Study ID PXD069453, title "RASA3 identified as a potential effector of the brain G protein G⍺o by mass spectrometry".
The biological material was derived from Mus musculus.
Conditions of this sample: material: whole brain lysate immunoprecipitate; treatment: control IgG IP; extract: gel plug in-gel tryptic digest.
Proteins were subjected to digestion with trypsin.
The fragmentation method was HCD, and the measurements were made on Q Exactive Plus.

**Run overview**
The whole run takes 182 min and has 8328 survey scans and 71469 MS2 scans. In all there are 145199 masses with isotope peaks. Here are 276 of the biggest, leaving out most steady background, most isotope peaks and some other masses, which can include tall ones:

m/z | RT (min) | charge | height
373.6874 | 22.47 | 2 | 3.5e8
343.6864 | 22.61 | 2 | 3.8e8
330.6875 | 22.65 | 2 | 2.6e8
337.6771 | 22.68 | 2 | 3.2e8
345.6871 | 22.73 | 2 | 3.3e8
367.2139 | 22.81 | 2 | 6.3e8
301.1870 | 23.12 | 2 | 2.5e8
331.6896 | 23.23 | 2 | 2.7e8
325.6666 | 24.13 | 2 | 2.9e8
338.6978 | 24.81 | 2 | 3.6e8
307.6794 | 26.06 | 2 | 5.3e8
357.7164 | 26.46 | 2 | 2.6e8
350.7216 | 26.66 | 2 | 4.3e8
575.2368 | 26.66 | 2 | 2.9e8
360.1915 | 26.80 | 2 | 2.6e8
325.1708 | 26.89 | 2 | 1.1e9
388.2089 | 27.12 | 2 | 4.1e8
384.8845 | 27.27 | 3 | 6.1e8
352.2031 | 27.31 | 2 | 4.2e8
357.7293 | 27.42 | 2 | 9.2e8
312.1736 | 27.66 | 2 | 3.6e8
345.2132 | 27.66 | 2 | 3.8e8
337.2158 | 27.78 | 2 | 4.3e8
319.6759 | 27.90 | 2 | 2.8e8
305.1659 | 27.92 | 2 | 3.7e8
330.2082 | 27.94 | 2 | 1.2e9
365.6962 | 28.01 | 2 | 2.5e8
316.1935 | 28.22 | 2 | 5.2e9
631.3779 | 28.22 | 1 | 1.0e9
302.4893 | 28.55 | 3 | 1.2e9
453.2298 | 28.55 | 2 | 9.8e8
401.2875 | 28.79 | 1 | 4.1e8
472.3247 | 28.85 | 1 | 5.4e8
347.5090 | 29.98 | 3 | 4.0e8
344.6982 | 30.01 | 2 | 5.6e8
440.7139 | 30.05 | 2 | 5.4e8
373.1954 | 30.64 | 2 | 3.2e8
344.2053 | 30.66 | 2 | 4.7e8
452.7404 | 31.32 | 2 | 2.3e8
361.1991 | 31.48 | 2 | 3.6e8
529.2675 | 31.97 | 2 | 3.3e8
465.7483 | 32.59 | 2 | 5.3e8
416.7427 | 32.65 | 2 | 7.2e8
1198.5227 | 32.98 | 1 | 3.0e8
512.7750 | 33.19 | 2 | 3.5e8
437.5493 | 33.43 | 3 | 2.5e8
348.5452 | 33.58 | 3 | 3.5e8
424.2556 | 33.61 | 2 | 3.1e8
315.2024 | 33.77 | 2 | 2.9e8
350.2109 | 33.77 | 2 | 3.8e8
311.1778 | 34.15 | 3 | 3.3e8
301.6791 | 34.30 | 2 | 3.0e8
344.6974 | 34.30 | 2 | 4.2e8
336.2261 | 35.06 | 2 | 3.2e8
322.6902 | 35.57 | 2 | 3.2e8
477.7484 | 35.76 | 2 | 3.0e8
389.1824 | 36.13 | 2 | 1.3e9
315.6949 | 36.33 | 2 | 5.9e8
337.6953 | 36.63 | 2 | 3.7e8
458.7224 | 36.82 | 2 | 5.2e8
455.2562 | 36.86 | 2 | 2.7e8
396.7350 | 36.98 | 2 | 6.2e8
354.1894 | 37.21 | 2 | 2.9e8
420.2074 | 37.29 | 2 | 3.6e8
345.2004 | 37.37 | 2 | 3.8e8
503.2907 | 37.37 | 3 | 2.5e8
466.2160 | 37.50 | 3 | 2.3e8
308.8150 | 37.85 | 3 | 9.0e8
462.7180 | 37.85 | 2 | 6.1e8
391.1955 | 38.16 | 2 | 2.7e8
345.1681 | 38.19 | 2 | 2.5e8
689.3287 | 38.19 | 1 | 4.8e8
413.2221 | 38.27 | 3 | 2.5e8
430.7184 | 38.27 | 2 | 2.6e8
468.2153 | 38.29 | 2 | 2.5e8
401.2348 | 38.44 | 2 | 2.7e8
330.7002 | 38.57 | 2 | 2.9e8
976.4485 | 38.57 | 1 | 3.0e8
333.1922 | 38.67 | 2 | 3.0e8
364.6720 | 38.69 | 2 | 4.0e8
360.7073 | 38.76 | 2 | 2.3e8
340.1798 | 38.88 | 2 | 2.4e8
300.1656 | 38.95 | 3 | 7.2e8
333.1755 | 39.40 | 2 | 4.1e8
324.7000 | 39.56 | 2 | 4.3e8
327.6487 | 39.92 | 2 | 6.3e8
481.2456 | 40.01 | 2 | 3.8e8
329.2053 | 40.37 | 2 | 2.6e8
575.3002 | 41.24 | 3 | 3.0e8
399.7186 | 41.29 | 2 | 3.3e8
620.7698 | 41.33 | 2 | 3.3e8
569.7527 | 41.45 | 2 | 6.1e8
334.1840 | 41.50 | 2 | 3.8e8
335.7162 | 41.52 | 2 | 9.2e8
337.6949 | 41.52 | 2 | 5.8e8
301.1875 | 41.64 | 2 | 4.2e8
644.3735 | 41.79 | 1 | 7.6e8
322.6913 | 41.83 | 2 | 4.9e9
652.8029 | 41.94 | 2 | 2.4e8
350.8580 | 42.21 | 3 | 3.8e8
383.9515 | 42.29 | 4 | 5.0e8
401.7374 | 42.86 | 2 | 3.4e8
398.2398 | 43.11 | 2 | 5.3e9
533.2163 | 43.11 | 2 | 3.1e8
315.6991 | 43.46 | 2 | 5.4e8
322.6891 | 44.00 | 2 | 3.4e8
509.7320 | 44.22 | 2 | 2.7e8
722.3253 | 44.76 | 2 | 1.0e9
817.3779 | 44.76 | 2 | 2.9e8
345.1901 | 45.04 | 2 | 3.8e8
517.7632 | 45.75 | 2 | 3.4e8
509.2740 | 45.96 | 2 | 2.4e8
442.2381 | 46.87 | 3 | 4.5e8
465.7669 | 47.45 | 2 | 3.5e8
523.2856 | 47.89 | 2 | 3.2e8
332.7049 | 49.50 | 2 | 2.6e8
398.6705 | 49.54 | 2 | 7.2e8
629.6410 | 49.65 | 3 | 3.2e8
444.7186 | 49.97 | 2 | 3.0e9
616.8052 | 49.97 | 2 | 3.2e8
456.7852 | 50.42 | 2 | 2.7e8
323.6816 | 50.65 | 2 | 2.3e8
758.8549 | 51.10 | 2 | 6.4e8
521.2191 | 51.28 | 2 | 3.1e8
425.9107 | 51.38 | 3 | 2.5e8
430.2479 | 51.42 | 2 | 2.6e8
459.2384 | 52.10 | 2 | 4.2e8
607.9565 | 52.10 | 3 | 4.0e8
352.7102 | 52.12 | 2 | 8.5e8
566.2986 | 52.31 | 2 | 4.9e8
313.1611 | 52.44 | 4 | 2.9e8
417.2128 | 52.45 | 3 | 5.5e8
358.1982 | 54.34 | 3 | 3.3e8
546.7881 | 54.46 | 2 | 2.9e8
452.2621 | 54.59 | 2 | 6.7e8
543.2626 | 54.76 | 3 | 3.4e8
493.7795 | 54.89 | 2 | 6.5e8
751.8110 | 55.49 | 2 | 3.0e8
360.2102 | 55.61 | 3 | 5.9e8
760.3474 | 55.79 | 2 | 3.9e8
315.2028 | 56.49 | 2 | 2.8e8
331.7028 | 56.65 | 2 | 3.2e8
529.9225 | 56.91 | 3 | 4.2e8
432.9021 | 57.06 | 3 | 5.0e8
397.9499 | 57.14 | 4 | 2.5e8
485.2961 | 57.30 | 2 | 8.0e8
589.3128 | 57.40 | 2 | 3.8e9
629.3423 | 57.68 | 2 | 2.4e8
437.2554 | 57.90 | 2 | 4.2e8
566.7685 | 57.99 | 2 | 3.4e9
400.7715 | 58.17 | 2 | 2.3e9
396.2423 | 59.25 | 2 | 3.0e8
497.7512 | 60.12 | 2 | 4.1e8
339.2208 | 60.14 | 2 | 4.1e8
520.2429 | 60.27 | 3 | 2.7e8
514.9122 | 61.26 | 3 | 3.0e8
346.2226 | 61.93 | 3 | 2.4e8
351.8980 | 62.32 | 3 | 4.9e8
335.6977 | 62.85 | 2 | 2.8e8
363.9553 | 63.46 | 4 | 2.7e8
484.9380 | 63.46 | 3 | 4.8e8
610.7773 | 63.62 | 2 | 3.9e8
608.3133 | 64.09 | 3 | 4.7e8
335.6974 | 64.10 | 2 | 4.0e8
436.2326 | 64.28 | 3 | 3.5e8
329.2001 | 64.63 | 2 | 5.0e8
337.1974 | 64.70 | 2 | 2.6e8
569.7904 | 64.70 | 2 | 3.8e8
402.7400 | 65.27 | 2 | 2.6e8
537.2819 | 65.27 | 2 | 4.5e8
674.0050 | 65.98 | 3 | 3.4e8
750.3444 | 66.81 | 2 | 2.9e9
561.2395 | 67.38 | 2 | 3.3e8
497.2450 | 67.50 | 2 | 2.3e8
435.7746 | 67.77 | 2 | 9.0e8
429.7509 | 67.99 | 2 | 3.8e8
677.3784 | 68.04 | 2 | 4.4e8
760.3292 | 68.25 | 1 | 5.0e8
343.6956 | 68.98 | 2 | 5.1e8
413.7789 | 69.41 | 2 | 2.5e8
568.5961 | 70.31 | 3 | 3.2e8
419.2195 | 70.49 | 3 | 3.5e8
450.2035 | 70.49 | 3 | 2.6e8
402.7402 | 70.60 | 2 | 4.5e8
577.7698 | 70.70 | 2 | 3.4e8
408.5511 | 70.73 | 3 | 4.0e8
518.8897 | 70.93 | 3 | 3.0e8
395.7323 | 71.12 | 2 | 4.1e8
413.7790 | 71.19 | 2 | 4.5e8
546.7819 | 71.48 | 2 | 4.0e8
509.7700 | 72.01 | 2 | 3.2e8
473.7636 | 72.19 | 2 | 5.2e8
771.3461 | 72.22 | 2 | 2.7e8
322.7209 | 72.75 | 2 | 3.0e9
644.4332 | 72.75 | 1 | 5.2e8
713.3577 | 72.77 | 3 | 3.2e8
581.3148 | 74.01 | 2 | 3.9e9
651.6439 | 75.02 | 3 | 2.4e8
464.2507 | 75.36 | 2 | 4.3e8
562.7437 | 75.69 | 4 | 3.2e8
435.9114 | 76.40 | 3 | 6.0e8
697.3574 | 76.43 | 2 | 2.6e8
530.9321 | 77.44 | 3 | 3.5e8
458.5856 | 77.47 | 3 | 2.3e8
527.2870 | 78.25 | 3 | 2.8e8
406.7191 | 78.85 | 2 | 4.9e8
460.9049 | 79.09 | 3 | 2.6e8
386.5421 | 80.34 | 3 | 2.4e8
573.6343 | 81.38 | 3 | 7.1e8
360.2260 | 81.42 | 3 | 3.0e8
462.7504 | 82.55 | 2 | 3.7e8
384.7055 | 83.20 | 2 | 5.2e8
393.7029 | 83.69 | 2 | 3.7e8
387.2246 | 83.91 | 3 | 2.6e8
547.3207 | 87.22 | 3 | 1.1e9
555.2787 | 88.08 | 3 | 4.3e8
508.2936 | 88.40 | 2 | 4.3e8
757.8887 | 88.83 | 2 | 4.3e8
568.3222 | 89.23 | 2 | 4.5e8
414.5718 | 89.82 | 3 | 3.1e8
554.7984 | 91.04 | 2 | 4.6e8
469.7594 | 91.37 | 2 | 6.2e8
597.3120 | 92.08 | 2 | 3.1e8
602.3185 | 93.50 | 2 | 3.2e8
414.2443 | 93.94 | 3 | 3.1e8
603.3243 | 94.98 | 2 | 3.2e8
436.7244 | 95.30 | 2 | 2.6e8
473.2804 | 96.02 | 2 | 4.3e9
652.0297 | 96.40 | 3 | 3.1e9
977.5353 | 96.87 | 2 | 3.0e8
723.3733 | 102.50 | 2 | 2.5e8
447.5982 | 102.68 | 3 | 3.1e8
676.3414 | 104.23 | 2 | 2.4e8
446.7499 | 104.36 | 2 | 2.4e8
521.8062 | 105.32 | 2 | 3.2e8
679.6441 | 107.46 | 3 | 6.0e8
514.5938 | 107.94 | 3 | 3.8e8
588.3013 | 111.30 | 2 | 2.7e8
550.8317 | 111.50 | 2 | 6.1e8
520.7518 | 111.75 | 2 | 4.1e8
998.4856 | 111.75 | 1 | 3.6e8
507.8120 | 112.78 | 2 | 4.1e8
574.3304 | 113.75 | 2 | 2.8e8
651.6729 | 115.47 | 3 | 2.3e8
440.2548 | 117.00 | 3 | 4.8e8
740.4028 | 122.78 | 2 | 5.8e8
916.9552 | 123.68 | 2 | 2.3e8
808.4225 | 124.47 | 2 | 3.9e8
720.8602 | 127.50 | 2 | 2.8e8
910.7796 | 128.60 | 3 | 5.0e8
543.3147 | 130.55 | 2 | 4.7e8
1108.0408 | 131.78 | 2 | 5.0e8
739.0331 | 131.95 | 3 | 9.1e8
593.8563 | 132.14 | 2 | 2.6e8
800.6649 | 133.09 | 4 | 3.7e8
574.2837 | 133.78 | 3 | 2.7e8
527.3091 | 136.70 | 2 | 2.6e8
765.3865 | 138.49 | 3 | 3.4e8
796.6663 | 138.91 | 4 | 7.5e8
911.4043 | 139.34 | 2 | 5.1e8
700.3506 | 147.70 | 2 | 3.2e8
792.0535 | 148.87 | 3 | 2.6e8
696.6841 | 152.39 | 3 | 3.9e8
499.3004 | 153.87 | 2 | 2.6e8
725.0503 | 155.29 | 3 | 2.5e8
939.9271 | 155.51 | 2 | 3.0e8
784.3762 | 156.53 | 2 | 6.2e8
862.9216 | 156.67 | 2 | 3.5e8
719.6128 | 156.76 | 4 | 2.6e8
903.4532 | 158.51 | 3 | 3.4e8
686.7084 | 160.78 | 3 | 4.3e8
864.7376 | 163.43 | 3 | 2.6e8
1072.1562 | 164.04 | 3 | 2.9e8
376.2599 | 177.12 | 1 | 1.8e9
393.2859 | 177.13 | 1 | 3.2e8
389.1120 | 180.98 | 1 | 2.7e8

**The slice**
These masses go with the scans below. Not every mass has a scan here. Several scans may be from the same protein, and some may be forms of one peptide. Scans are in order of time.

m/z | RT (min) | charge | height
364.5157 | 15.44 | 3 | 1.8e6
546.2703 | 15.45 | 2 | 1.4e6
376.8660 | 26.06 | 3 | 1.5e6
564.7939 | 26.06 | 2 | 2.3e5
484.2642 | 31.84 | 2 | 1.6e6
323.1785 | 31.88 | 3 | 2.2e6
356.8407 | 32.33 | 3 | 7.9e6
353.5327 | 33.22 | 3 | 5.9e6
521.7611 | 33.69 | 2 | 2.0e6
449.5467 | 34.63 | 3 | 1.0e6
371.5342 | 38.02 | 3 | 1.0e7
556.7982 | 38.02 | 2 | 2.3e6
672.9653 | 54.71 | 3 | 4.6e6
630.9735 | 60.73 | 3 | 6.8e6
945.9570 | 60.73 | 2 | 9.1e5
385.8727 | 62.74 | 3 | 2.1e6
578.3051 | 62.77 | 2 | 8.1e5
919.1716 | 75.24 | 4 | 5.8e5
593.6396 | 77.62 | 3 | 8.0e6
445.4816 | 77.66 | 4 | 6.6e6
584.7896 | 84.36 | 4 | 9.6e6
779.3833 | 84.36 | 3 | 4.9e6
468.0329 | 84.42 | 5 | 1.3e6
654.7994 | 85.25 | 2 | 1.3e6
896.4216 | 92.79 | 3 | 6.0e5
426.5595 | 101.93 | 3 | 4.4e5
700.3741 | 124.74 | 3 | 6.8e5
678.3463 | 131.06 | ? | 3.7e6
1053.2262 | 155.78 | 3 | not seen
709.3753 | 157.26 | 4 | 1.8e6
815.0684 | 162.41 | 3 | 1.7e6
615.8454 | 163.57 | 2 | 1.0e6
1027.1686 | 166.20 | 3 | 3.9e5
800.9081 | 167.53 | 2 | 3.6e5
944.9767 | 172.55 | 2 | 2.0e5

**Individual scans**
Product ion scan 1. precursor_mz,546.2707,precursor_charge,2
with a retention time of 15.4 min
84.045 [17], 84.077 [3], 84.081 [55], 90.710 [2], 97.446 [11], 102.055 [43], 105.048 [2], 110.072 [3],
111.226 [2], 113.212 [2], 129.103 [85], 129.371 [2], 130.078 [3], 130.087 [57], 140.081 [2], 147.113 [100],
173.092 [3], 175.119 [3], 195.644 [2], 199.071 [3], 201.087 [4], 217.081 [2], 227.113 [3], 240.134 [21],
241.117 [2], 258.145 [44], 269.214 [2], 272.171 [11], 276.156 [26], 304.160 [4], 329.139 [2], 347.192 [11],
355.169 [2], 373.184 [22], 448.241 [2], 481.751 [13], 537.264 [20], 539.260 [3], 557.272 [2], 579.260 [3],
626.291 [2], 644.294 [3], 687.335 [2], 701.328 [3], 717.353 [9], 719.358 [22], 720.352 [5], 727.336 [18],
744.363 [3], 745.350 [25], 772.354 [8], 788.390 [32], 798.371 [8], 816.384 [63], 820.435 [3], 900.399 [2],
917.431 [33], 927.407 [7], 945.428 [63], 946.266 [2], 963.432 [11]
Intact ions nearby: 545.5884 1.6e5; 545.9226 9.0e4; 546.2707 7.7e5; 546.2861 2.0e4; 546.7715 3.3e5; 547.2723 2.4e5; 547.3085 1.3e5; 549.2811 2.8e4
Rank 1: ESRPSSTAEK (confidence 99%)
Peak assignments:
- 84.045: E-H2O immonium
- 84.081: K-NH3 immonium
- 102.055: a1
- 129.103: y1-H2O
- 130.087: y1-NH3
- 147.113: y1
- 173.092: int. TA
- 199.071: b2-H2O
- 201.087: int. AE
- 217.081: b2
- 258.145: y2-H2O
- 276.156: y2
- 347.192: y3
- 355.169: b3-H2O
- 373.184: b3
- 448.241: y4
- 481.751: y9++
- 537.264: precursor-H2O++
- 539.260: b5-H2O
- 557.272: b5
- 626.291: b6-H2O
- 644.294: b6
- 717.353: a7
- 719.358: y7
- 727.336: b7-H2O
- 745.350: b7
- 788.390: a8
- 798.371: b8-H2O
- 816.384: b8
- 917.431: a9
- 927.407: b9-H2O
- 945.428: b9

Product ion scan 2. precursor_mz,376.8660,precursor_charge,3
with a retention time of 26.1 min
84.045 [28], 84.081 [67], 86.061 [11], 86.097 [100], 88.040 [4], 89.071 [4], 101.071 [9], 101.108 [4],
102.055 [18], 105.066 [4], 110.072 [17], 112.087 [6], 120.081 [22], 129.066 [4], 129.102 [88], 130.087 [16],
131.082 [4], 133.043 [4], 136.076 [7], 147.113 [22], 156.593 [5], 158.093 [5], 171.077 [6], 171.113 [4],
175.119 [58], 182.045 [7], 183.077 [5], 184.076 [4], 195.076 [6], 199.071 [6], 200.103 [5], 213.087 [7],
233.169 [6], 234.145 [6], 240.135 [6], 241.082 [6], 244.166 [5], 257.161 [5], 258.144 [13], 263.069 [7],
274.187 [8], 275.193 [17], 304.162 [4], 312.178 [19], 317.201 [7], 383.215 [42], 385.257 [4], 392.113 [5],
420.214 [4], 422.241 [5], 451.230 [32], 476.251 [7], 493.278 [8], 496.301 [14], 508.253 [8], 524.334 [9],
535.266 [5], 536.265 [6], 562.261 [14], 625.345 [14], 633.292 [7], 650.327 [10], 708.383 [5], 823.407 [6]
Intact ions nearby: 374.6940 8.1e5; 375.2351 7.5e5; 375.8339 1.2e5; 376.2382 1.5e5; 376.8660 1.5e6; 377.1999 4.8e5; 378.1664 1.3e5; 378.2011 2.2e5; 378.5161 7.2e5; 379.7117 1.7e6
Rank 1: LKDM(ox)ELAHR (confidence 99%)
Peak assignments:
- 84.045: E-H2O immonium
- 84.081: K-NH3 immonium
- 86.097: L/I immonium
- 88.040: D immonium
- 101.108: K immonium
- 102.055: E immonium
- 110.072: H immonium
- 112.087: R-NH3 immonium
- 156.593: y2++
- 158.093: y1-NH3
- 175.119: y1
- 312.178: y2
- 383.215: y3
- 392.113: int. DM(ox)E
- 451.230: int. ELAH
- 476.251: y8-CH4SO++
- 496.301: y4
- 508.253: y8++
- 625.345: y5
- 633.292: b5
- 708.383: y6-CH4SO
- 823.407: y7-CH4SO

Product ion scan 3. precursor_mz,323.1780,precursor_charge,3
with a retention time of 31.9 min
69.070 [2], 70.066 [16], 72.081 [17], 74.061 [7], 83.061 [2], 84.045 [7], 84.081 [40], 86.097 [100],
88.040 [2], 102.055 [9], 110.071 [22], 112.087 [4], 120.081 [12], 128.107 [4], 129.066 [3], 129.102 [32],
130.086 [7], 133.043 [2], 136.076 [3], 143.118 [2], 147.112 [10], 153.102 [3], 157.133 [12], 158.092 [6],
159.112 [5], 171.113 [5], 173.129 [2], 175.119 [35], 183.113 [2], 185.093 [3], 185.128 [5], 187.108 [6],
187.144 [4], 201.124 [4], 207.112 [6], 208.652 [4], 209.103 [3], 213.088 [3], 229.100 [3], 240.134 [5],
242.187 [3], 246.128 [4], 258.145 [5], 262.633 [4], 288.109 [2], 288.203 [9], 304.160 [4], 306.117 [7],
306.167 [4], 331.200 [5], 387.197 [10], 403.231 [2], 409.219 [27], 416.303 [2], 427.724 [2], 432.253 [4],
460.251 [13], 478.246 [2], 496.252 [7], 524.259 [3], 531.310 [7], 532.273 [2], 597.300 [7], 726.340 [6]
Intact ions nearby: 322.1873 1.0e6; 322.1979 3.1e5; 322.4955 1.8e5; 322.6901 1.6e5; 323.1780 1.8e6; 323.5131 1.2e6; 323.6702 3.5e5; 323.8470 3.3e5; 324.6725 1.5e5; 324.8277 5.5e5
Rank 1: LKETSSFR (confidence 99%)
Peak assignments:
- 74.061: T immonium
- 84.045: E-H2O immonium
- 84.081: K-NH3 immonium
- 86.097: L/I immonium
- 102.055: E immonium
- 112.087: R-NH3 immonium
- 120.081: F immonium
- 158.092: y1-NH3
- 175.119: y1
- 242.187: b2
- 409.219: y3
- 427.724: y7++
- 478.246: y4-H2O
- 496.252: y4
- 597.300: y5
- 726.340: y6

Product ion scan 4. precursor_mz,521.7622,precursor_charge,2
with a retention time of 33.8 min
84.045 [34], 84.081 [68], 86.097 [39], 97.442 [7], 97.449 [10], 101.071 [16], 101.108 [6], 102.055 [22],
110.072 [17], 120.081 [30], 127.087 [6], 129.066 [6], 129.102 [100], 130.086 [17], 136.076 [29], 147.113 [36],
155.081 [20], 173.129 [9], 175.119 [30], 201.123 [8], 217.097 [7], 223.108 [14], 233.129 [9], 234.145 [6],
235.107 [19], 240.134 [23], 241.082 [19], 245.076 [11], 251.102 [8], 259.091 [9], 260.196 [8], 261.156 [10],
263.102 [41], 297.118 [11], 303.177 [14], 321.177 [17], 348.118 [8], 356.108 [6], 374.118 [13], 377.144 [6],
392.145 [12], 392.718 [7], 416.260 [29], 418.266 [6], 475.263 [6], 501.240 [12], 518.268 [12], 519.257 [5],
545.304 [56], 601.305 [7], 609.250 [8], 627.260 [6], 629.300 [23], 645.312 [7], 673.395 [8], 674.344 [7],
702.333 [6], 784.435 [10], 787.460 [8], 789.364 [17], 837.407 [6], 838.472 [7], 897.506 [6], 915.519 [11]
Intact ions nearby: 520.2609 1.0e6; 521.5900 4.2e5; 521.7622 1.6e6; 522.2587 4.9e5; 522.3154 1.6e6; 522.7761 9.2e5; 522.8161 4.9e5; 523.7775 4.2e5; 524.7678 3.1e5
Rank 1: (pyro)-QEEKELQR (confidence 99%)
Peak assignments:
- 84.045: a1
- 84.081: K-NH3 immonium
- 86.097: L/I immonium
- 101.071: Q immonium
- 101.108: K immonium
- 102.055: E immonium
- 175.119: y1
- 241.082: b2
- 303.177: y2
- 392.718: y6-H2O++
- 416.260: y3
- 545.304: y4
- 609.250: b5-H2O
- 627.260: b5
- 673.395: y5
- 784.435: y6-H2O

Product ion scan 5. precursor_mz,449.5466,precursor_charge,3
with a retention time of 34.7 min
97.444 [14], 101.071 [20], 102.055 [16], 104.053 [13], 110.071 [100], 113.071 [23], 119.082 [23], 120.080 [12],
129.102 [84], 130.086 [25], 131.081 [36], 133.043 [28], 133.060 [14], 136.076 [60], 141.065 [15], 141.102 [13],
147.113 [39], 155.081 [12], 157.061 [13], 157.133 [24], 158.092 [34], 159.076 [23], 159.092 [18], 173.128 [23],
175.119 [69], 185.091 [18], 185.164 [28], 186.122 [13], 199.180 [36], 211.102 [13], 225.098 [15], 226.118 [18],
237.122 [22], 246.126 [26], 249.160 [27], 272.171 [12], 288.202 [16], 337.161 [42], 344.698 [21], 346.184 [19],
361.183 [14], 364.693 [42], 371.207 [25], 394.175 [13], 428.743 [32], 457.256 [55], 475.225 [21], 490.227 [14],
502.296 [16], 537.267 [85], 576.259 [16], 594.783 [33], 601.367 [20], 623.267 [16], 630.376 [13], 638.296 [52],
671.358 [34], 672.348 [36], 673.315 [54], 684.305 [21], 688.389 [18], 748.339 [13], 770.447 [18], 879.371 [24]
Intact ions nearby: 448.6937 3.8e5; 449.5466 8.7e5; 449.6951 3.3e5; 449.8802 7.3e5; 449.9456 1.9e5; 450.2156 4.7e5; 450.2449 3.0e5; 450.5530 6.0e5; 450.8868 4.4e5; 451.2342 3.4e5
Rank 1: ASDC(cam)GPAPYRPR (confidence 99%)
Peak assignments:
- 131.081: a2
- 133.043: C(cam) immonium
- 136.076: Y immonium
- 141.065: b2-H2O
- 158.092: y1-NH3
- 159.076: b2
- 175.119: y1
- 226.118: int. GPA
- 272.171: y2
- 344.698: y5++
- 428.743: y7++
- 457.256: y8++
- 537.267: y9++
- 594.783: y10++
- 638.296: y11++
- 671.358: y5-NH3
- 688.389: y5

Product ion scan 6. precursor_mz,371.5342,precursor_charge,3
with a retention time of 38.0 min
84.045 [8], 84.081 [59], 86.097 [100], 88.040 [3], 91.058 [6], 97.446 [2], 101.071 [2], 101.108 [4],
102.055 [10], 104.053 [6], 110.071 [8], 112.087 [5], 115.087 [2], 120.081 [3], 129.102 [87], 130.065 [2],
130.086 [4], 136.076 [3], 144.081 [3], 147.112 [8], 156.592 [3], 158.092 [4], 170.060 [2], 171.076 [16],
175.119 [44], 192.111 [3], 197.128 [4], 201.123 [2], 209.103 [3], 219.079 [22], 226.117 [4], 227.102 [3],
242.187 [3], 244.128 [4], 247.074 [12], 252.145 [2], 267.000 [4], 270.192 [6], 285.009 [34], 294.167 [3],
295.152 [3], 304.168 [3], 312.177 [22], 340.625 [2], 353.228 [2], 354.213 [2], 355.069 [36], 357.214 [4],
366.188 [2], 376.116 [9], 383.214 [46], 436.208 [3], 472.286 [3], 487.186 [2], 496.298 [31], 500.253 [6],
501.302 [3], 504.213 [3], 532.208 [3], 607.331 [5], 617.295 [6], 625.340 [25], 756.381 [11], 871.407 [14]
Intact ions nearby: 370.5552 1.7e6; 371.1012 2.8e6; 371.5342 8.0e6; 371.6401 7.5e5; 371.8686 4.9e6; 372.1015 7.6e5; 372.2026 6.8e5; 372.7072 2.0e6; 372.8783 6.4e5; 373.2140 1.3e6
Relative to scan 2, the neutral mass is about 16.00 Da lighter. Shared peaks include that scan's y1, y2, y2++, y3, y4 and y5. Shifted by that mass, divided by the ion's charge: that scan's b5 to 617.295, y8++ to 500.253.
Rank 1: LKDMELAHR (confidence 99%)
Peak assignments:
- 84.045: E-H2O immonium
- 84.081: K-NH3 immonium
- 86.097: L/I immonium
- 88.040: D immonium
- 101.108: K immonium
- 102.055: E immonium
- 104.053: M immonium
- 110.071: H immonium
- 112.087: R-NH3 immonium
- 156.592: y2++
- 158.092: y1-NH3
- 175.119: y1
- 192.111: y3++
- 209.103: int. AH
- 219.079: int. DM-CO
- 242.187: b2
- 244.128: int. KD
- 247.074: int. DM
- 294.167: y2-H2O
- 295.152: y2-NH3
- 304.168: y5-H2O++
- 312.177: y2
- 357.214: b3
- 366.188: y3-NH3
- 376.116: int. DME
- 383.214: y3
- 436.208: y7++
- 496.298: y4
- 500.253: y8++
- 504.213: int. KDME
- 607.331: y5-H2O
- 617.295: b5
- 625.340: y5
- 756.381: y6
- 871.407: y7

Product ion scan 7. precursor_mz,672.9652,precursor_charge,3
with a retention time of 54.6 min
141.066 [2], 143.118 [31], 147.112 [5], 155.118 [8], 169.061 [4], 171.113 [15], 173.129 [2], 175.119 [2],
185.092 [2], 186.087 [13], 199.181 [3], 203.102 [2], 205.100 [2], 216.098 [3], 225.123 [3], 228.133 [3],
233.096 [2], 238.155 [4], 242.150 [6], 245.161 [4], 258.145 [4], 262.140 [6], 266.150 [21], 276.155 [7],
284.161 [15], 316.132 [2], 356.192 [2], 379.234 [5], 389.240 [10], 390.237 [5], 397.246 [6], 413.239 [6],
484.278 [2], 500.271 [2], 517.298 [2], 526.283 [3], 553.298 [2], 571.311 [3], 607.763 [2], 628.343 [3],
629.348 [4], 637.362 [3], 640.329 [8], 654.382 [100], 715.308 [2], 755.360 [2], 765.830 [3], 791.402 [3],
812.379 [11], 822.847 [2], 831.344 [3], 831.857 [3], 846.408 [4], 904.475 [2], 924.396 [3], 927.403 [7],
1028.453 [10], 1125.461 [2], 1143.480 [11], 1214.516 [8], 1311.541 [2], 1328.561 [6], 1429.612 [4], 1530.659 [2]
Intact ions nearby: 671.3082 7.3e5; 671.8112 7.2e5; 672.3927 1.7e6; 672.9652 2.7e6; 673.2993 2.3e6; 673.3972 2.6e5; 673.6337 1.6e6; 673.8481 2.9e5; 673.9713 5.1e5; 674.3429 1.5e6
Rank 1: GLGQMTTNADTDGDSYKDK (confidence 99%)
Peak assignments:
- 143.118: a2
- 147.112: y1
- 171.113: b2
- 228.133: b3
- 262.140: y2
- 356.192: b4
- 390.237: y3
- 553.298: y4
- 607.763: y11++
- 640.329: y5
- 715.308: y13++
- 755.360: y6
- 765.830: y14++
- 812.379: y7
- 831.344: y15++
- 927.403: y8
- 1028.453: y9
- 1125.461: y10-H2O
- 1143.480: y10
- 1214.516: y11
- 1311.541: y12-NH3
- 1328.561: y12
- 1429.612: y13
- 1530.659: y14

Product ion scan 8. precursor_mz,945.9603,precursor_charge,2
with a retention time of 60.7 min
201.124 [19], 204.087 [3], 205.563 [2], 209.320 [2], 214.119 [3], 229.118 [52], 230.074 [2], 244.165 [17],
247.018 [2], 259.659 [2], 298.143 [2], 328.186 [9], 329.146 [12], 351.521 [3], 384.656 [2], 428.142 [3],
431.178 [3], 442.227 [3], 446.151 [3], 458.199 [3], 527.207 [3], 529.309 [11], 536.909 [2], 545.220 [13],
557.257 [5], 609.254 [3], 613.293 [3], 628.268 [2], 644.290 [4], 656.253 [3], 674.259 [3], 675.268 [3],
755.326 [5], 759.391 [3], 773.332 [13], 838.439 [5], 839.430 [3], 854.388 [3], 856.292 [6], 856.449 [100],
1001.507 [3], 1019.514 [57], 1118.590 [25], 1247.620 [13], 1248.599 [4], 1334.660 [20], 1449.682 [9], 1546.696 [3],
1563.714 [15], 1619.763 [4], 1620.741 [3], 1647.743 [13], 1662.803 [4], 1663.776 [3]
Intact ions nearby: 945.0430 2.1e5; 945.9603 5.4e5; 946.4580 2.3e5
Rank 1: VEVNDSEVYPTEREPK (confidence 99%)
Peak assignments:
- 201.124: a2
- 214.119: int. VN
- 229.118: b2
- 230.074: int. ND
- 244.165: y2
- 328.186: b3
- 329.146: int. VND
- 431.178: int. DSEV
- 442.227: b4
- 446.151: int. NDSE
- 529.309: y4
- 557.257: b5
- 613.293: int. PTERE
- 644.290: b6
- 755.326: b7-H2O
- 759.391: y6
- 773.332: b7
- 838.439: y7-H2O
- 839.430: y7-NH3
- 854.388: b8-H2O
- 856.449: y7
- 1001.507: y8-H2O
- 1019.514: y8
- 1118.590: y9
- 1247.620: y10
- 1334.660: y11
- 1449.682: y12
- 1546.696: y13-NH3
- 1563.714: y13
- 1619.763: a14
- 1647.743: b14
- 1662.803: y14

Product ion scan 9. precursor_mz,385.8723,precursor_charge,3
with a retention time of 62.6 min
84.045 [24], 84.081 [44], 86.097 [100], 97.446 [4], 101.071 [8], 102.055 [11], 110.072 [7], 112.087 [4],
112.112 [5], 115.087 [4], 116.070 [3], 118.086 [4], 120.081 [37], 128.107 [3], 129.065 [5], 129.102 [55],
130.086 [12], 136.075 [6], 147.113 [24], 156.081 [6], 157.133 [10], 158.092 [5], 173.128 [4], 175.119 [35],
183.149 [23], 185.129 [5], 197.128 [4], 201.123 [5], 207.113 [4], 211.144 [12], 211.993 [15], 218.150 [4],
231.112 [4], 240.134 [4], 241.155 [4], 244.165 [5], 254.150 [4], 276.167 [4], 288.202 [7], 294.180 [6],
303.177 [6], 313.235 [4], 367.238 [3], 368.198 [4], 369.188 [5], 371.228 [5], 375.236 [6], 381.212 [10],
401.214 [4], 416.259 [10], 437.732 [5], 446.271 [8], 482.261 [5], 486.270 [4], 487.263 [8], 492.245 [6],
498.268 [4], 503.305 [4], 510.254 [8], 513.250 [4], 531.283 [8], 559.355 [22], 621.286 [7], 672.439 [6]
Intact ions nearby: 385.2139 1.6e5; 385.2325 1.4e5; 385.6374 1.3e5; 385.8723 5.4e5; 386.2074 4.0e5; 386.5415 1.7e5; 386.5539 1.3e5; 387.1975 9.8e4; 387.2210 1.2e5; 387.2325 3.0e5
Rank 1: LKEFQESFK (confidence 99%)
Peak assignments:
- 84.045: E-H2O immonium
- 84.081: K-NH3 immonium
- 86.097: L/I immonium
- 101.071: Q immonium
- 102.055: E immonium
- 120.081: F immonium
- 129.102: y1-H2O
- 130.086: y1-NH3
- 147.113: y1
- 294.180: y2
- 371.228: b3
- 381.212: y3
- 492.245: y4-H2O
- 510.254: y4
- 513.250: y8-NH3++
- 621.286: y5-NH3

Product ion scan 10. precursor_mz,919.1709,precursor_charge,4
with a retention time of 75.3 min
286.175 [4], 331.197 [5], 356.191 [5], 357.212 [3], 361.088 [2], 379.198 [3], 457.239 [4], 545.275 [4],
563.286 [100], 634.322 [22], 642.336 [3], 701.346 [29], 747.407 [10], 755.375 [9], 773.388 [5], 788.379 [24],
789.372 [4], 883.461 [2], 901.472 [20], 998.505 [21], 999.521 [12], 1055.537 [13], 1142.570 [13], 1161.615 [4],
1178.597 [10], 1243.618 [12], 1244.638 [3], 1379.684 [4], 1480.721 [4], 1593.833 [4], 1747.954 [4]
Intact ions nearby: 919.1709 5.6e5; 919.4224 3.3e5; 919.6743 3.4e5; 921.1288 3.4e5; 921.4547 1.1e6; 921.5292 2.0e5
Rank 1: GLGQM(ox)TTNADTDGDSYKDKTESVTSGPLSPEGSPSK (confidence 90%)
Peak assignments:
- 331.197: y3
- 356.191: b4
- 379.198: int. SYK
- 457.239: y5-H2O
- 701.346: y7
- 788.379: y8
- 1055.537: y11
- 1142.570: y12
- 1243.618: y13

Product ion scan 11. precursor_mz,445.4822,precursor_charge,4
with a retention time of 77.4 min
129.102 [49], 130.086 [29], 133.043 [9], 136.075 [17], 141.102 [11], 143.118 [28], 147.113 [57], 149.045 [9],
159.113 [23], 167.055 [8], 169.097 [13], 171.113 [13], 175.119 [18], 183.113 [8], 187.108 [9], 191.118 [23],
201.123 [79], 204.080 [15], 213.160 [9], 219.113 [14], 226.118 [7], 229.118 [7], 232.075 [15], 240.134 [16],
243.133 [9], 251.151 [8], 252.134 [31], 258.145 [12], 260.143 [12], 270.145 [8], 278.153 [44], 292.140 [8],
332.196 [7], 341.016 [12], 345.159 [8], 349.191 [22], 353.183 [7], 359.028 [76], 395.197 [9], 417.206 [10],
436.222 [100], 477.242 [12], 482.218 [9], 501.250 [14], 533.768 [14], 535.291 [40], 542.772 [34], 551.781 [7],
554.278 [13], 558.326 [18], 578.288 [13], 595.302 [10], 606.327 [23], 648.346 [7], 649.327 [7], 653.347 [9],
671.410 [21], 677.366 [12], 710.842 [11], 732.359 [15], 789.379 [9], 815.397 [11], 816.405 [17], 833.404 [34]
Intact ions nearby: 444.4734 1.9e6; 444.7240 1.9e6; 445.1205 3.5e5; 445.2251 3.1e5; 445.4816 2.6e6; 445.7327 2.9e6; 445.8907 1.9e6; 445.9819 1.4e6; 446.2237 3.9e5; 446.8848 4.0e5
Rank 1: C(cam)AIHLHTPATAAVSAMK (confidence 99%)
Peak assignments:
- 129.102: y1-H2O
- 130.086: y1-NH3
- 133.043: a1
- 141.102: int. PA-CO
- 143.118: int. AV-CO
- 147.113: y1
- 159.113: int. VS-CO
- 169.097: int. PA
- 171.113: int. AV
- 187.108: int. VS
- 204.080: a2
- 232.075: b2
- 240.134: int. AVS-H2O
- 251.151: int. IH
- 252.134: int. TPA-H2O
- 258.145: int. AVS
- 260.143: y2-H2O
- 270.145: int. TPA
- 278.153: y2
- 345.159: b3
- 349.191: y3
- 417.206: b7++
- 436.222: y4
- 482.218: b4
- 501.250: b9++
- 535.291: y5
- 542.772: b10-H2O++
- 551.781: b10++
- 578.288: b11-H2O++
- 595.302: b5
- 606.327: y6
- 677.366: y7
- 732.359: b6
- 815.397: b7-H2O
- 833.404: b7

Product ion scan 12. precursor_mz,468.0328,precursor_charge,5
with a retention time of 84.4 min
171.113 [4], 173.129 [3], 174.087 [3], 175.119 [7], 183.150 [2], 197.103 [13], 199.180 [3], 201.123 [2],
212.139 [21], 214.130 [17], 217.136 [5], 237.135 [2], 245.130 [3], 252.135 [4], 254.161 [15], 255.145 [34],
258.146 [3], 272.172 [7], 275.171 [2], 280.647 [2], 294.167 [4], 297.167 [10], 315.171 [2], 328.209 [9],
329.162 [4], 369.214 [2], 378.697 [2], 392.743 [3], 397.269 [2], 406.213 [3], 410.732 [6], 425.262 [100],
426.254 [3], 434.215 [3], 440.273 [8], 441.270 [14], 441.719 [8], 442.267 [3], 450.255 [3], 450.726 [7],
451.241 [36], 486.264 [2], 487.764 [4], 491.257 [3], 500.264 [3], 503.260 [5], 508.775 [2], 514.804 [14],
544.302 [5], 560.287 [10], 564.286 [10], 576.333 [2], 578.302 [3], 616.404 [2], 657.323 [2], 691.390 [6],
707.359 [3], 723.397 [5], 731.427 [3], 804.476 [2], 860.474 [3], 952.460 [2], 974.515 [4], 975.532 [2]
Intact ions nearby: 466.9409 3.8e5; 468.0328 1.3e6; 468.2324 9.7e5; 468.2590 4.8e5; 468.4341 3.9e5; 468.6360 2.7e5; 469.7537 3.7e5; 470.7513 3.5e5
Rank 1: HRPHEVGSVQWAGSTFGPMQK (confidence 99%)
Peak assignments:
- 252.135: y4++
- 258.146: y2-NH3
- 275.171: y2
- 280.647: y5++
- 294.167: b2
- 329.162: b5++
- 378.697: b6++
- 406.213: y3
- 441.719: b8-H2O++
- 450.726: b8++
- 491.257: b9-H2O++
- 500.264: b9++
- 503.260: y4
- 560.287: y5
- 564.286: b10++
- 657.323: b5
- 707.359: y6
- 952.460: y9

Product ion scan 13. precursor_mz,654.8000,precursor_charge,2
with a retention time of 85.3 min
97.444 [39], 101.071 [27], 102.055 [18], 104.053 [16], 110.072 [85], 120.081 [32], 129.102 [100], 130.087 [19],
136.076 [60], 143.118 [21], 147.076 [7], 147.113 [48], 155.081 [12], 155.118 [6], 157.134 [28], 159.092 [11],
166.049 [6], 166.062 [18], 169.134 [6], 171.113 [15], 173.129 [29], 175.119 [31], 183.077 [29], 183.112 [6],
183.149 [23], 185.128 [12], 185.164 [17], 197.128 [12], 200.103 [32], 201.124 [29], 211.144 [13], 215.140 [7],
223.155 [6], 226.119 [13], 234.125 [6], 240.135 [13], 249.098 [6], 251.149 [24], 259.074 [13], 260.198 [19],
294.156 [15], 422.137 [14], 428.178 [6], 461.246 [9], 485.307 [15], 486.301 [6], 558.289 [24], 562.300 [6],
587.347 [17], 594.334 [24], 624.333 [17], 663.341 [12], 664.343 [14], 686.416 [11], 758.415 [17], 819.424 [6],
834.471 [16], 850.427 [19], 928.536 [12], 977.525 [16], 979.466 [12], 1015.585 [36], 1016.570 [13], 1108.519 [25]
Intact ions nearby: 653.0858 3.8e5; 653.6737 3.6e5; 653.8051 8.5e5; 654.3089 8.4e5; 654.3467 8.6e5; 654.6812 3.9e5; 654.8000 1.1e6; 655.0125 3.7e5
Rank 1: not identified

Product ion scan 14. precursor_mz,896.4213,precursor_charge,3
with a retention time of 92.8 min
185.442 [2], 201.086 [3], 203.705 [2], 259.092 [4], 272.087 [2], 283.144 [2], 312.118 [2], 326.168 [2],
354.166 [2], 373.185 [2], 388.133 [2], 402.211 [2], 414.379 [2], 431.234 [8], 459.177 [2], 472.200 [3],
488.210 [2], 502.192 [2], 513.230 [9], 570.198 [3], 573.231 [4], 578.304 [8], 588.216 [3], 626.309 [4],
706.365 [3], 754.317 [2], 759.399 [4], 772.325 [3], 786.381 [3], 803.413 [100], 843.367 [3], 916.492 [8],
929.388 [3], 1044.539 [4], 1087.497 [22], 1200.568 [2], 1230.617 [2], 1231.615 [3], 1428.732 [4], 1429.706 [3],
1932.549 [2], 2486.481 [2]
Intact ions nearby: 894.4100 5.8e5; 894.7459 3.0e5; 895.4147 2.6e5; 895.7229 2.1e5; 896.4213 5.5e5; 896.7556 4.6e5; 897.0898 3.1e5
Rank 1: EAEEELAASGGQSPTGEQIPQFQQR (confidence 99%)
Peak assignments:
- 201.086: b2
- 259.092: int. EE
- 312.118: b3-H2O
- 373.185: int. PQF
- 388.133: int. EEE
- 402.211: y6++
- 431.234: y3
- 459.177: b4
- 513.230: int. PTGEQ
- 570.198: b5-H2O
- 578.304: y4
- 588.216: b5
- 626.309: int. PTGEQI
- 706.365: y5
- 754.317: b7-H2O
- 772.325: b7
- 786.381: y6-NH3
- 803.413: y6
- 843.367: b8
- 916.492: y7
- 1044.539: y8
- 1230.617: y10
- 1231.615: y10 M+1
- 1428.732: y12

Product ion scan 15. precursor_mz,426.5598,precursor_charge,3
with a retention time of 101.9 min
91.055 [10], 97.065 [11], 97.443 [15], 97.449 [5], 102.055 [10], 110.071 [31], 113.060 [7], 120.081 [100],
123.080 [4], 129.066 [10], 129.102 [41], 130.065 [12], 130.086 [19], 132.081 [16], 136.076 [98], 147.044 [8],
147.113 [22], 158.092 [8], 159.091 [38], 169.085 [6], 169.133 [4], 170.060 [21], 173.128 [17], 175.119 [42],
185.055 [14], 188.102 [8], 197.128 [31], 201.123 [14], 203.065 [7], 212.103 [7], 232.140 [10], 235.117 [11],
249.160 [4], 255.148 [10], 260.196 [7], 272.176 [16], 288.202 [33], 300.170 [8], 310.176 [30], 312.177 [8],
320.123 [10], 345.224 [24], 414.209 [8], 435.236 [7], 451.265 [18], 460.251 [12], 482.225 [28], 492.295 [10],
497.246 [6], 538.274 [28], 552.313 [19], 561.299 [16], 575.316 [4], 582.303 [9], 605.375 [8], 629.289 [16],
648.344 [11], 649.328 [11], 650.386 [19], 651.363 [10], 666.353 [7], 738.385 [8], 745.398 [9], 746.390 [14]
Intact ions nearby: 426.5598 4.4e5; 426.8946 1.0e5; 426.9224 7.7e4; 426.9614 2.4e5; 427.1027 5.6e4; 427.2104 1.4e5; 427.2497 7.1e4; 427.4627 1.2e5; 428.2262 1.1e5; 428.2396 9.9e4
Rank 1: WLNTPNTYLR (confidence 99%)
Peak assignments:
- 136.076: Y immonium
- 158.092: y1-NH3
- 159.091: W immonium
- 175.119: y1
- 272.176: a2
- 288.202: y2
- 300.170: b2
- 414.209: b3
- 451.265: y3
- 497.246: b4-H2O
- 552.313: y4
- 648.344: y5-H2O
- 649.328: y5-NH3
- 666.353: y5
- 745.398: y6-H2O

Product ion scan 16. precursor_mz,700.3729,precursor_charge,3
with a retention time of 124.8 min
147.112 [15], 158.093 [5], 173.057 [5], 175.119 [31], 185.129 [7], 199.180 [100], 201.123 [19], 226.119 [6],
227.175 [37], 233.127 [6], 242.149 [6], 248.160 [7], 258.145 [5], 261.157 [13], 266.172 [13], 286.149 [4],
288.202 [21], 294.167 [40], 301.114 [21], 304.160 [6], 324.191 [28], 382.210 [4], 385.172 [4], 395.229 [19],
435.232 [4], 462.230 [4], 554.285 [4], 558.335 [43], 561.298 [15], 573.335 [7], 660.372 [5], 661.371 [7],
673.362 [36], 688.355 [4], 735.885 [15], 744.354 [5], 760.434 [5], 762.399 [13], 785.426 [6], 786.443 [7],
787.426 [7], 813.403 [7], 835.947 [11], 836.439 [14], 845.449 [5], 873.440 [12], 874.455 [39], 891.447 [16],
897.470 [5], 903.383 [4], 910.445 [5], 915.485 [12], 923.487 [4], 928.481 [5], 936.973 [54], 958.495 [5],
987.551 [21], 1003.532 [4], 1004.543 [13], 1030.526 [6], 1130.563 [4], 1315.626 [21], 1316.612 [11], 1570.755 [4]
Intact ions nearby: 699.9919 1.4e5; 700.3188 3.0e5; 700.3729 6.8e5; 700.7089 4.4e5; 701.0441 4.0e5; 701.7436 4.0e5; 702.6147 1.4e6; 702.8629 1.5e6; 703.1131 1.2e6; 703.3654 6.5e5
Rank 1: LISDTVGQRVDEIDAAIQR (confidence 99%)
Peak assignments:
- 158.093: y1-NH3
- 175.119: y1
- 185.129: int. AI
- 199.180: a2
- 201.123: int. IS
- 227.175: b2
- 242.149: int. IQ
- 258.145: int. TVG
- 286.149: y2-NH3
- 558.335: y5
- 673.362: y6
- 735.885: y13++
- 785.426: y14++
- 786.443: y7
- 835.947: y15++
- 897.470: y8-H2O
- 915.485: y8
- 936.973: y17++
- 1030.526: y9

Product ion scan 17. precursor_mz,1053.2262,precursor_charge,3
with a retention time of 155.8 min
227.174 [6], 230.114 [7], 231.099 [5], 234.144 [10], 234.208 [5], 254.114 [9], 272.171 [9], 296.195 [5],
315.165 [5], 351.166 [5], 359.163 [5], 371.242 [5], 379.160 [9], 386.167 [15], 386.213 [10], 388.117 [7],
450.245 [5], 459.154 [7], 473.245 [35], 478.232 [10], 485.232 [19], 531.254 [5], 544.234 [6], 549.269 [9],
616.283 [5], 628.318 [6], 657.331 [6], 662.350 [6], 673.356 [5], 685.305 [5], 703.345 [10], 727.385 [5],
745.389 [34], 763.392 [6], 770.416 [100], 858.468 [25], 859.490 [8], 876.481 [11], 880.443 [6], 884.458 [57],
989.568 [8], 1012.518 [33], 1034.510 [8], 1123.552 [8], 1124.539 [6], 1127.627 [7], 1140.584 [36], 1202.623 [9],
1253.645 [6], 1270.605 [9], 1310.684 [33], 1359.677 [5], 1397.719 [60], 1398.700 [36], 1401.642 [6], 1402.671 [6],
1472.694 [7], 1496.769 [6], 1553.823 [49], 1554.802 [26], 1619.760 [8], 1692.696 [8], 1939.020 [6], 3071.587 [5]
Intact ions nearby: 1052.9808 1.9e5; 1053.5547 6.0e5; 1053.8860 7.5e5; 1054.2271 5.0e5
Rank 1: SGAYVALTLLGSSPSSIGVSGLQQNPSLSGGPR (confidence 99%)
Peak assignments:
- 227.174: int. LL
- 272.171: y2
- 315.165: int. LSGG
- 351.166: a4
- 379.160: b4
- 386.213: y4
- 473.245: y5
- 478.232: b5
- 531.254: b6-H2O
- 549.269: b6
- 662.350: b7
- 673.356: y7
- 745.389: b8-H2O
- 763.392: b8
- 770.416: y8
- 858.468: b9-H2O
- 876.481: b9
- 884.458: y9
- 989.568: b10
- 1012.518: y10
- 1123.552: y11-NH3
- 1140.584: y11
- 1202.623: b13-H2O
- 1253.645: y12
- 1310.684: y13
- 1397.719: y14
- 1496.769: y15
- 1553.823: y16

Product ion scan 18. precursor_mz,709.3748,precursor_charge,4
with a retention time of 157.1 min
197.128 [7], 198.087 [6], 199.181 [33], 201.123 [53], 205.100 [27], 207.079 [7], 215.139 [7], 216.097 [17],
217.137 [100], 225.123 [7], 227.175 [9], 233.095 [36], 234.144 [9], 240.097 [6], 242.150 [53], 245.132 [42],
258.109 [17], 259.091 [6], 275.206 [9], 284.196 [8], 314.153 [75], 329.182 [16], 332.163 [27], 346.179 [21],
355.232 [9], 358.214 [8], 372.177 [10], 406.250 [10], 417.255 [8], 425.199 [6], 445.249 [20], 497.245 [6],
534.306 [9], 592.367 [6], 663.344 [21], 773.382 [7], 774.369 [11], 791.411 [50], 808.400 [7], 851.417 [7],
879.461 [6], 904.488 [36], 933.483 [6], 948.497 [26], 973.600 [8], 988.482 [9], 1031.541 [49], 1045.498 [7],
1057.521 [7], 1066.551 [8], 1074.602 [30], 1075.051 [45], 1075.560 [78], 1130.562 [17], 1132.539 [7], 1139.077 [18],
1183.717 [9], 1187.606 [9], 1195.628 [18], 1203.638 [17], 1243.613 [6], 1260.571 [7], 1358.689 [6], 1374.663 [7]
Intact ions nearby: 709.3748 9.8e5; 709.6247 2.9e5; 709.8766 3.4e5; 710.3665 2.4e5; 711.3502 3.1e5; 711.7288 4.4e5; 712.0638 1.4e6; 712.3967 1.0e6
Rank 1: VTMILQSPSFREELEGLIQEQMKK (confidence 99%)
Peak assignments:
- 198.087: int. QS-H2O
- 199.181: int. IL-CO
- 201.123: b2
- 205.100: int. TM-CO
- 216.097: int. QS
- 217.137: int. MI-CO
- 227.175: int. IL
- 233.095: int. TM
- 240.097: int. QE-H2O
- 242.150: int. LQ
- 245.132: int. MI
- 258.109: int. QE
- 259.091: int. EE
- 275.206: y2
- 284.196: int. GLI
- 314.153: b3-H2O
- 329.182: int. LQS
- 332.163: b3
- 346.179: int. TMI
- 355.232: int. ILQ
- 358.214: int. MIL
- 372.177: int. EEL
- 406.250: y3
- 417.255: a4
- 445.249: b4
- 534.306: y4
- 663.344: y5
- 774.369: y6-NH3
- 791.411: y6
- 904.488: y7
- 1031.541: y17++
- 1066.551: y18-NH3++
- 1074.602: y9
- 1075.051: y18++
- 1075.560: y18++ M+1
- 1130.562: y19-NH3++
- 1139.077: y19++
- 1195.628: y20++
- 1203.638: y10

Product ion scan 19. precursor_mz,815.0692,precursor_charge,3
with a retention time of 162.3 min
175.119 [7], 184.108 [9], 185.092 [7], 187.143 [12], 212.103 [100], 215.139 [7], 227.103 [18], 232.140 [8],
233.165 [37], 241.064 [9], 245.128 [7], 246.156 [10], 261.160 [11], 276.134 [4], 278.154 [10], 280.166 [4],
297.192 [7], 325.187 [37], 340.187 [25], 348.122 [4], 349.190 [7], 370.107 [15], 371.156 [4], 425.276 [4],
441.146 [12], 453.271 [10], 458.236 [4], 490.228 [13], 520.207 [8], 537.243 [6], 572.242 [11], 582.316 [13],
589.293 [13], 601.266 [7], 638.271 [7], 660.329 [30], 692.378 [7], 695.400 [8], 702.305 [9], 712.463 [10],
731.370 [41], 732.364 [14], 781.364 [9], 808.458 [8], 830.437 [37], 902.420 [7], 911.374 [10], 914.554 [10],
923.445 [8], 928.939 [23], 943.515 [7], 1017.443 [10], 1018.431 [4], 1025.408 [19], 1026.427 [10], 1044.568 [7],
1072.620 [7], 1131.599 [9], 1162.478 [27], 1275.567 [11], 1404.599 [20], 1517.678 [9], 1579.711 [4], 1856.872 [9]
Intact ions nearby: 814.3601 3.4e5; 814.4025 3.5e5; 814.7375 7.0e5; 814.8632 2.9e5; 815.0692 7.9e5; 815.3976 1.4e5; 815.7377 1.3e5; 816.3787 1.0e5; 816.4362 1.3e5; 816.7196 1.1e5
Rank 1: LFPN(deam)LPELIEIHNSWC(cam)EAMK isolated at M+1 (confidence 60%); or LFPNLPELIEIHNSWC(cam)EAMK isolated at M+2 (confidence 30%)
The extra dalton could be deamidation or an isotope peak.
Peak assignments (best match):
- 233.165: a2
- 261.160: b2
- 278.154: y2
- 340.187: int. LPE
- 349.190: y3
- 453.271: int. LPEL
- 582.316: int. PELIE
- 638.271: y5
- 695.400: int. PELIEI
- 911.374: y7
- 928.939: y15++
- 1025.408: y8
- 1162.478: y9
- 1275.567: y10
- 1404.599: y11
- 1517.678: y12
- 1856.872: y15

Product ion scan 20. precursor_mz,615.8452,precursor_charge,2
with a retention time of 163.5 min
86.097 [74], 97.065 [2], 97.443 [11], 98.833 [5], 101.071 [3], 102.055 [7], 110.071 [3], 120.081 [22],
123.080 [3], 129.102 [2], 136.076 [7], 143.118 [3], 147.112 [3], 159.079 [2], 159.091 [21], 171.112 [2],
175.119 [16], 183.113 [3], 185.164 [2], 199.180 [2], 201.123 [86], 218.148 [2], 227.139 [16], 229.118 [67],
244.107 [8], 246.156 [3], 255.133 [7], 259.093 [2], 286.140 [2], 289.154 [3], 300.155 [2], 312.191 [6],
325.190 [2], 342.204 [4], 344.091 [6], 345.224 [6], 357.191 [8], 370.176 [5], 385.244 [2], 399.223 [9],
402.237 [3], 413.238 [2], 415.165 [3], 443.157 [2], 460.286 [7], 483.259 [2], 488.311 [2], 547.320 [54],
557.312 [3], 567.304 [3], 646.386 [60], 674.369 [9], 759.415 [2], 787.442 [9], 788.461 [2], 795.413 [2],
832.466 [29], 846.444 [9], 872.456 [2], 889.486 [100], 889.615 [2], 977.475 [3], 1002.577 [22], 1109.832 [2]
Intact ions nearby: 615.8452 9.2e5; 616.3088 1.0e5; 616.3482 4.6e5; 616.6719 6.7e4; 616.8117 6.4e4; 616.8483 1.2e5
Rank 1: DLLGWVSTLAR (confidence 99%)
Peak assignments:
- 86.097: L/I immonium
- 143.118: int. LG-CO
- 159.091: W immonium
- 171.112: int. LG
- 175.119: y1
- 201.123: a2
- 229.118: b2
- 244.107: int. GW
- 246.156: y2
- 342.204: b3
- 357.191: int. LGW
- 399.223: b4
- 460.286: y4
- 547.320: y5
- 646.386: y6
- 832.466: y7
- 872.456: b8
- 889.486: y8
- 1002.577: y9

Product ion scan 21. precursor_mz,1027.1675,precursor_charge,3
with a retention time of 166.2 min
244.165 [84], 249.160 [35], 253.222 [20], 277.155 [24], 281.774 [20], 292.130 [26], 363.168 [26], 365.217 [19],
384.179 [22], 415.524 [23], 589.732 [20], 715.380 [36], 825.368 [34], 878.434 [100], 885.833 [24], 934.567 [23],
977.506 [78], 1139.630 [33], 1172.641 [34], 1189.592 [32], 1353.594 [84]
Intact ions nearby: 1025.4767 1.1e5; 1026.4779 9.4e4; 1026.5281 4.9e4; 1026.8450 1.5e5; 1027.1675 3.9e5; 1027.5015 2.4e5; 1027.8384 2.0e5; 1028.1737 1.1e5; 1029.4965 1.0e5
Rank 1: YIFSQADPGPLLFYLC(cam)SEVYQQTNPK isolated at M+1 (confidence 90%)
Peak assignments:
- 244.165: y2
- 249.160: a2
- 277.155: b2
- 292.130: int. YQ
- 363.168: int. FSQ
- 365.217: int. PGPL
- 715.380: y6
- 825.368: b7
- 878.434: y7
- 977.506: y8
- 1189.592: b11
- 1353.594: y11

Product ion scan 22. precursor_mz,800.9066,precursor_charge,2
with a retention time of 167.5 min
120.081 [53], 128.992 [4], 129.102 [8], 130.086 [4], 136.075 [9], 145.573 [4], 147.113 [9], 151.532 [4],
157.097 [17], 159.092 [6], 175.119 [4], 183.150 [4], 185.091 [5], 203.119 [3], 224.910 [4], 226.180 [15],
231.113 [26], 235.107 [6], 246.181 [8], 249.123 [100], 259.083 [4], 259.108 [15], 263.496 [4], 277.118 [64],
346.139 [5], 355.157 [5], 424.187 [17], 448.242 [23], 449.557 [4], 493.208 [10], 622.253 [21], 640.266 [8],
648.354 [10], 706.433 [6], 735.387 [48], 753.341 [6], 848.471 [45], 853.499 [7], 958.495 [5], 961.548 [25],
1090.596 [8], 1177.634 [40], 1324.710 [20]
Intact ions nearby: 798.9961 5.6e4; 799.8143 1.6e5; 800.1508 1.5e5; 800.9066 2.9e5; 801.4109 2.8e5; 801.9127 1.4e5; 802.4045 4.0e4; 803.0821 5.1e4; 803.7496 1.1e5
Rank 1: (ac)-SFFSEIISSISDVK (confidence 85%); or something else (confidence 15%)
Peak assignments:
- 120.081: F immonium
- 129.102: y1-H2O
- 130.086: y1-NH3
- 147.113: y1
- 235.107: int. FS
- 246.181: y2
- 249.123: a2
- 259.108: b2-H2O
- 277.118: b2
- 424.187: b3
- 448.242: y4
- 493.208: b4-H2O
- 622.253: b5-H2O
- 640.266: b5
- 648.354: y6
- 735.387: y7
- 753.341: b6
- 848.471: y8
- 961.548: y9
- 1090.596: y10
- 1177.634: y11
- 1324.710: y12

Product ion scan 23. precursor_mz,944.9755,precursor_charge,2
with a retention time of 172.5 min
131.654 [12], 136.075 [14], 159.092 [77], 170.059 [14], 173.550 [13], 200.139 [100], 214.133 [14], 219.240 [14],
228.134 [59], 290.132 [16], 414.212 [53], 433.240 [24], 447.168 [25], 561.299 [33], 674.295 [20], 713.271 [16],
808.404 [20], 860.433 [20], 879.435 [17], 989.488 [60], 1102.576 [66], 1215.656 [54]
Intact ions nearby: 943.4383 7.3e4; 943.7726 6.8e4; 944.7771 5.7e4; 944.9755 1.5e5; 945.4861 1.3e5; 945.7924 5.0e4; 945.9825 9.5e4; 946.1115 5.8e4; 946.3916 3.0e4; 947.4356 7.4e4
Rank 1: NIWMELLEEAVQNATK (confidence 99%)
Peak assignments:
- 159.092: W immonium
- 200.139: a2
- 228.134: b2
- 414.212: b3
- 433.240: y4
- 447.168: int. WME
- 561.299: y5
- 674.295: b5
- 879.435: y15-NH3++
- 989.488: y9
- 1102.576: y10
- 1215.656: y11

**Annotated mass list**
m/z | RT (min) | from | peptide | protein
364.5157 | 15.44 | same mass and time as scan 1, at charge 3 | ESRPSSTAEK | Arhgef11
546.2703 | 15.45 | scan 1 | ESRPSSTAEK | Arhgef11
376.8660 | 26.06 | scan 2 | LKDM(ox)ELAHR | Arhgef11
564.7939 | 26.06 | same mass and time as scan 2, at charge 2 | LKDM(ox)ELAHR | Arhgef11
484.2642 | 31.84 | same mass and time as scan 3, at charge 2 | LKETSSFR | Macf1
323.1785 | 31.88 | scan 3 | LKETSSFR | Macf1
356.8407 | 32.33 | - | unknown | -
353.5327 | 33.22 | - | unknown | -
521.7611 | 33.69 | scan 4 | (pyro)-QEEKELQR | Arhgef11
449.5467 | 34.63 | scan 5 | ASDC(cam)GPAPYRPR | Sh2d5
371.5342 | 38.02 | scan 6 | LKDMELAHR | Arhgef11
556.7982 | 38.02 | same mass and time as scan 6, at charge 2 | LKDMELAHR | Arhgef11
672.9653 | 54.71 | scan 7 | GLGQMTTNADTDGDSYKDK | Add2
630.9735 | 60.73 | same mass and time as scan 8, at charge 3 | VEVNDSEVYPTEREPK | Arhgef11
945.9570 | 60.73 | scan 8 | VEVNDSEVYPTEREPK | Arhgef11
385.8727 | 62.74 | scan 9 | LKEFQESFK | Macf1
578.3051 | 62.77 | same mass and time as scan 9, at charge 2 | LKEFQESFK | Macf1
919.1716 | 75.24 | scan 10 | GLGQM(ox)TTNADTDGDSYKDKTESVTSGPLSPEGSPSK | Add2
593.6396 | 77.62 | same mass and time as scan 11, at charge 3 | C(cam)AIHLHTPATAAVSAMK | Add2
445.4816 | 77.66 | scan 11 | C(cam)AIHLHTPATAAVSAMK | Add2
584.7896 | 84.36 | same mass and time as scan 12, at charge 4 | HRPHEVGSVQWAGSTFGPMQK | Add2
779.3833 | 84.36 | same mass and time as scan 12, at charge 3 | HRPHEVGSVQWAGSTFGPMQK | Add2
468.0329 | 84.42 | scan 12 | HRPHEVGSVQWAGSTFGPMQK | Add2
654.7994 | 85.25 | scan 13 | unknown | -
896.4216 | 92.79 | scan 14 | EAEEELAASGGQSPTGEQIPQFQQR | Macf1
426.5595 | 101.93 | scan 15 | WLNTPNTYLR | Add2
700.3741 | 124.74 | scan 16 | LISDTVGQRVDEIDAAIQR | Macf1
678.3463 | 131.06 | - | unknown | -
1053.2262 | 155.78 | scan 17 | SGAYVALTLLGSSPSSIGVSGLQQNPSLSGGPR | Arhgef11
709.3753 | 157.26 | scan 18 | VTMILQSPSFREELEGLIQEQMKK | Add2
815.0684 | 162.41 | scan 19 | LFPN(deam)LPELIEIHNSWC(cam)EAMK isolated at M+1 (uncertain) | Arhgef11
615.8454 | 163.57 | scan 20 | DLLGWVSTLAR | Macf1
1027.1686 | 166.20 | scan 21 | YIFSQADPGPLLFYLC(cam)SEVYQQTNPK isolated at M+1 | Arhgef11
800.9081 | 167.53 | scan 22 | (ac)-SFFSEIISSISDVK | Ppp2r2a (or a close relative)
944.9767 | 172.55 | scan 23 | NIWMELLEEAVQNATK | Arhgef11

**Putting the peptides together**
- Scans 1, 2, 4, 6, 8, 17, 19, 21 and 23: 8 peptides of Rho guanine nucleotide exchange factor 11 (Arhgef11, Q68FM7). These scans cover residues 111-143, 188-195, 370-395, 529-538, 808-827, 1098-1113, 1142-1157 and 1469-1477 of its 1552 residues.
- Scans 3, 9, 14, 16 and 20: 5 peptides of Microtubule-actin cross-linking factor 1, isoforms 1/2/3/4 (Macf1, Q9QXZ0). These scans cover residues 668-675, 1433-1443, 4976-4984, 5539-5563 and 5613-5631 of its 7354 residues.
- Scans 7, 10, 11, 12, 15 and 18: 6 peptides of Beta-adducin (Add2, Q9QYB8). These scans cover residues 54-77, 224-240, 337-357, 433-442 and 664-699 of its 725 residues.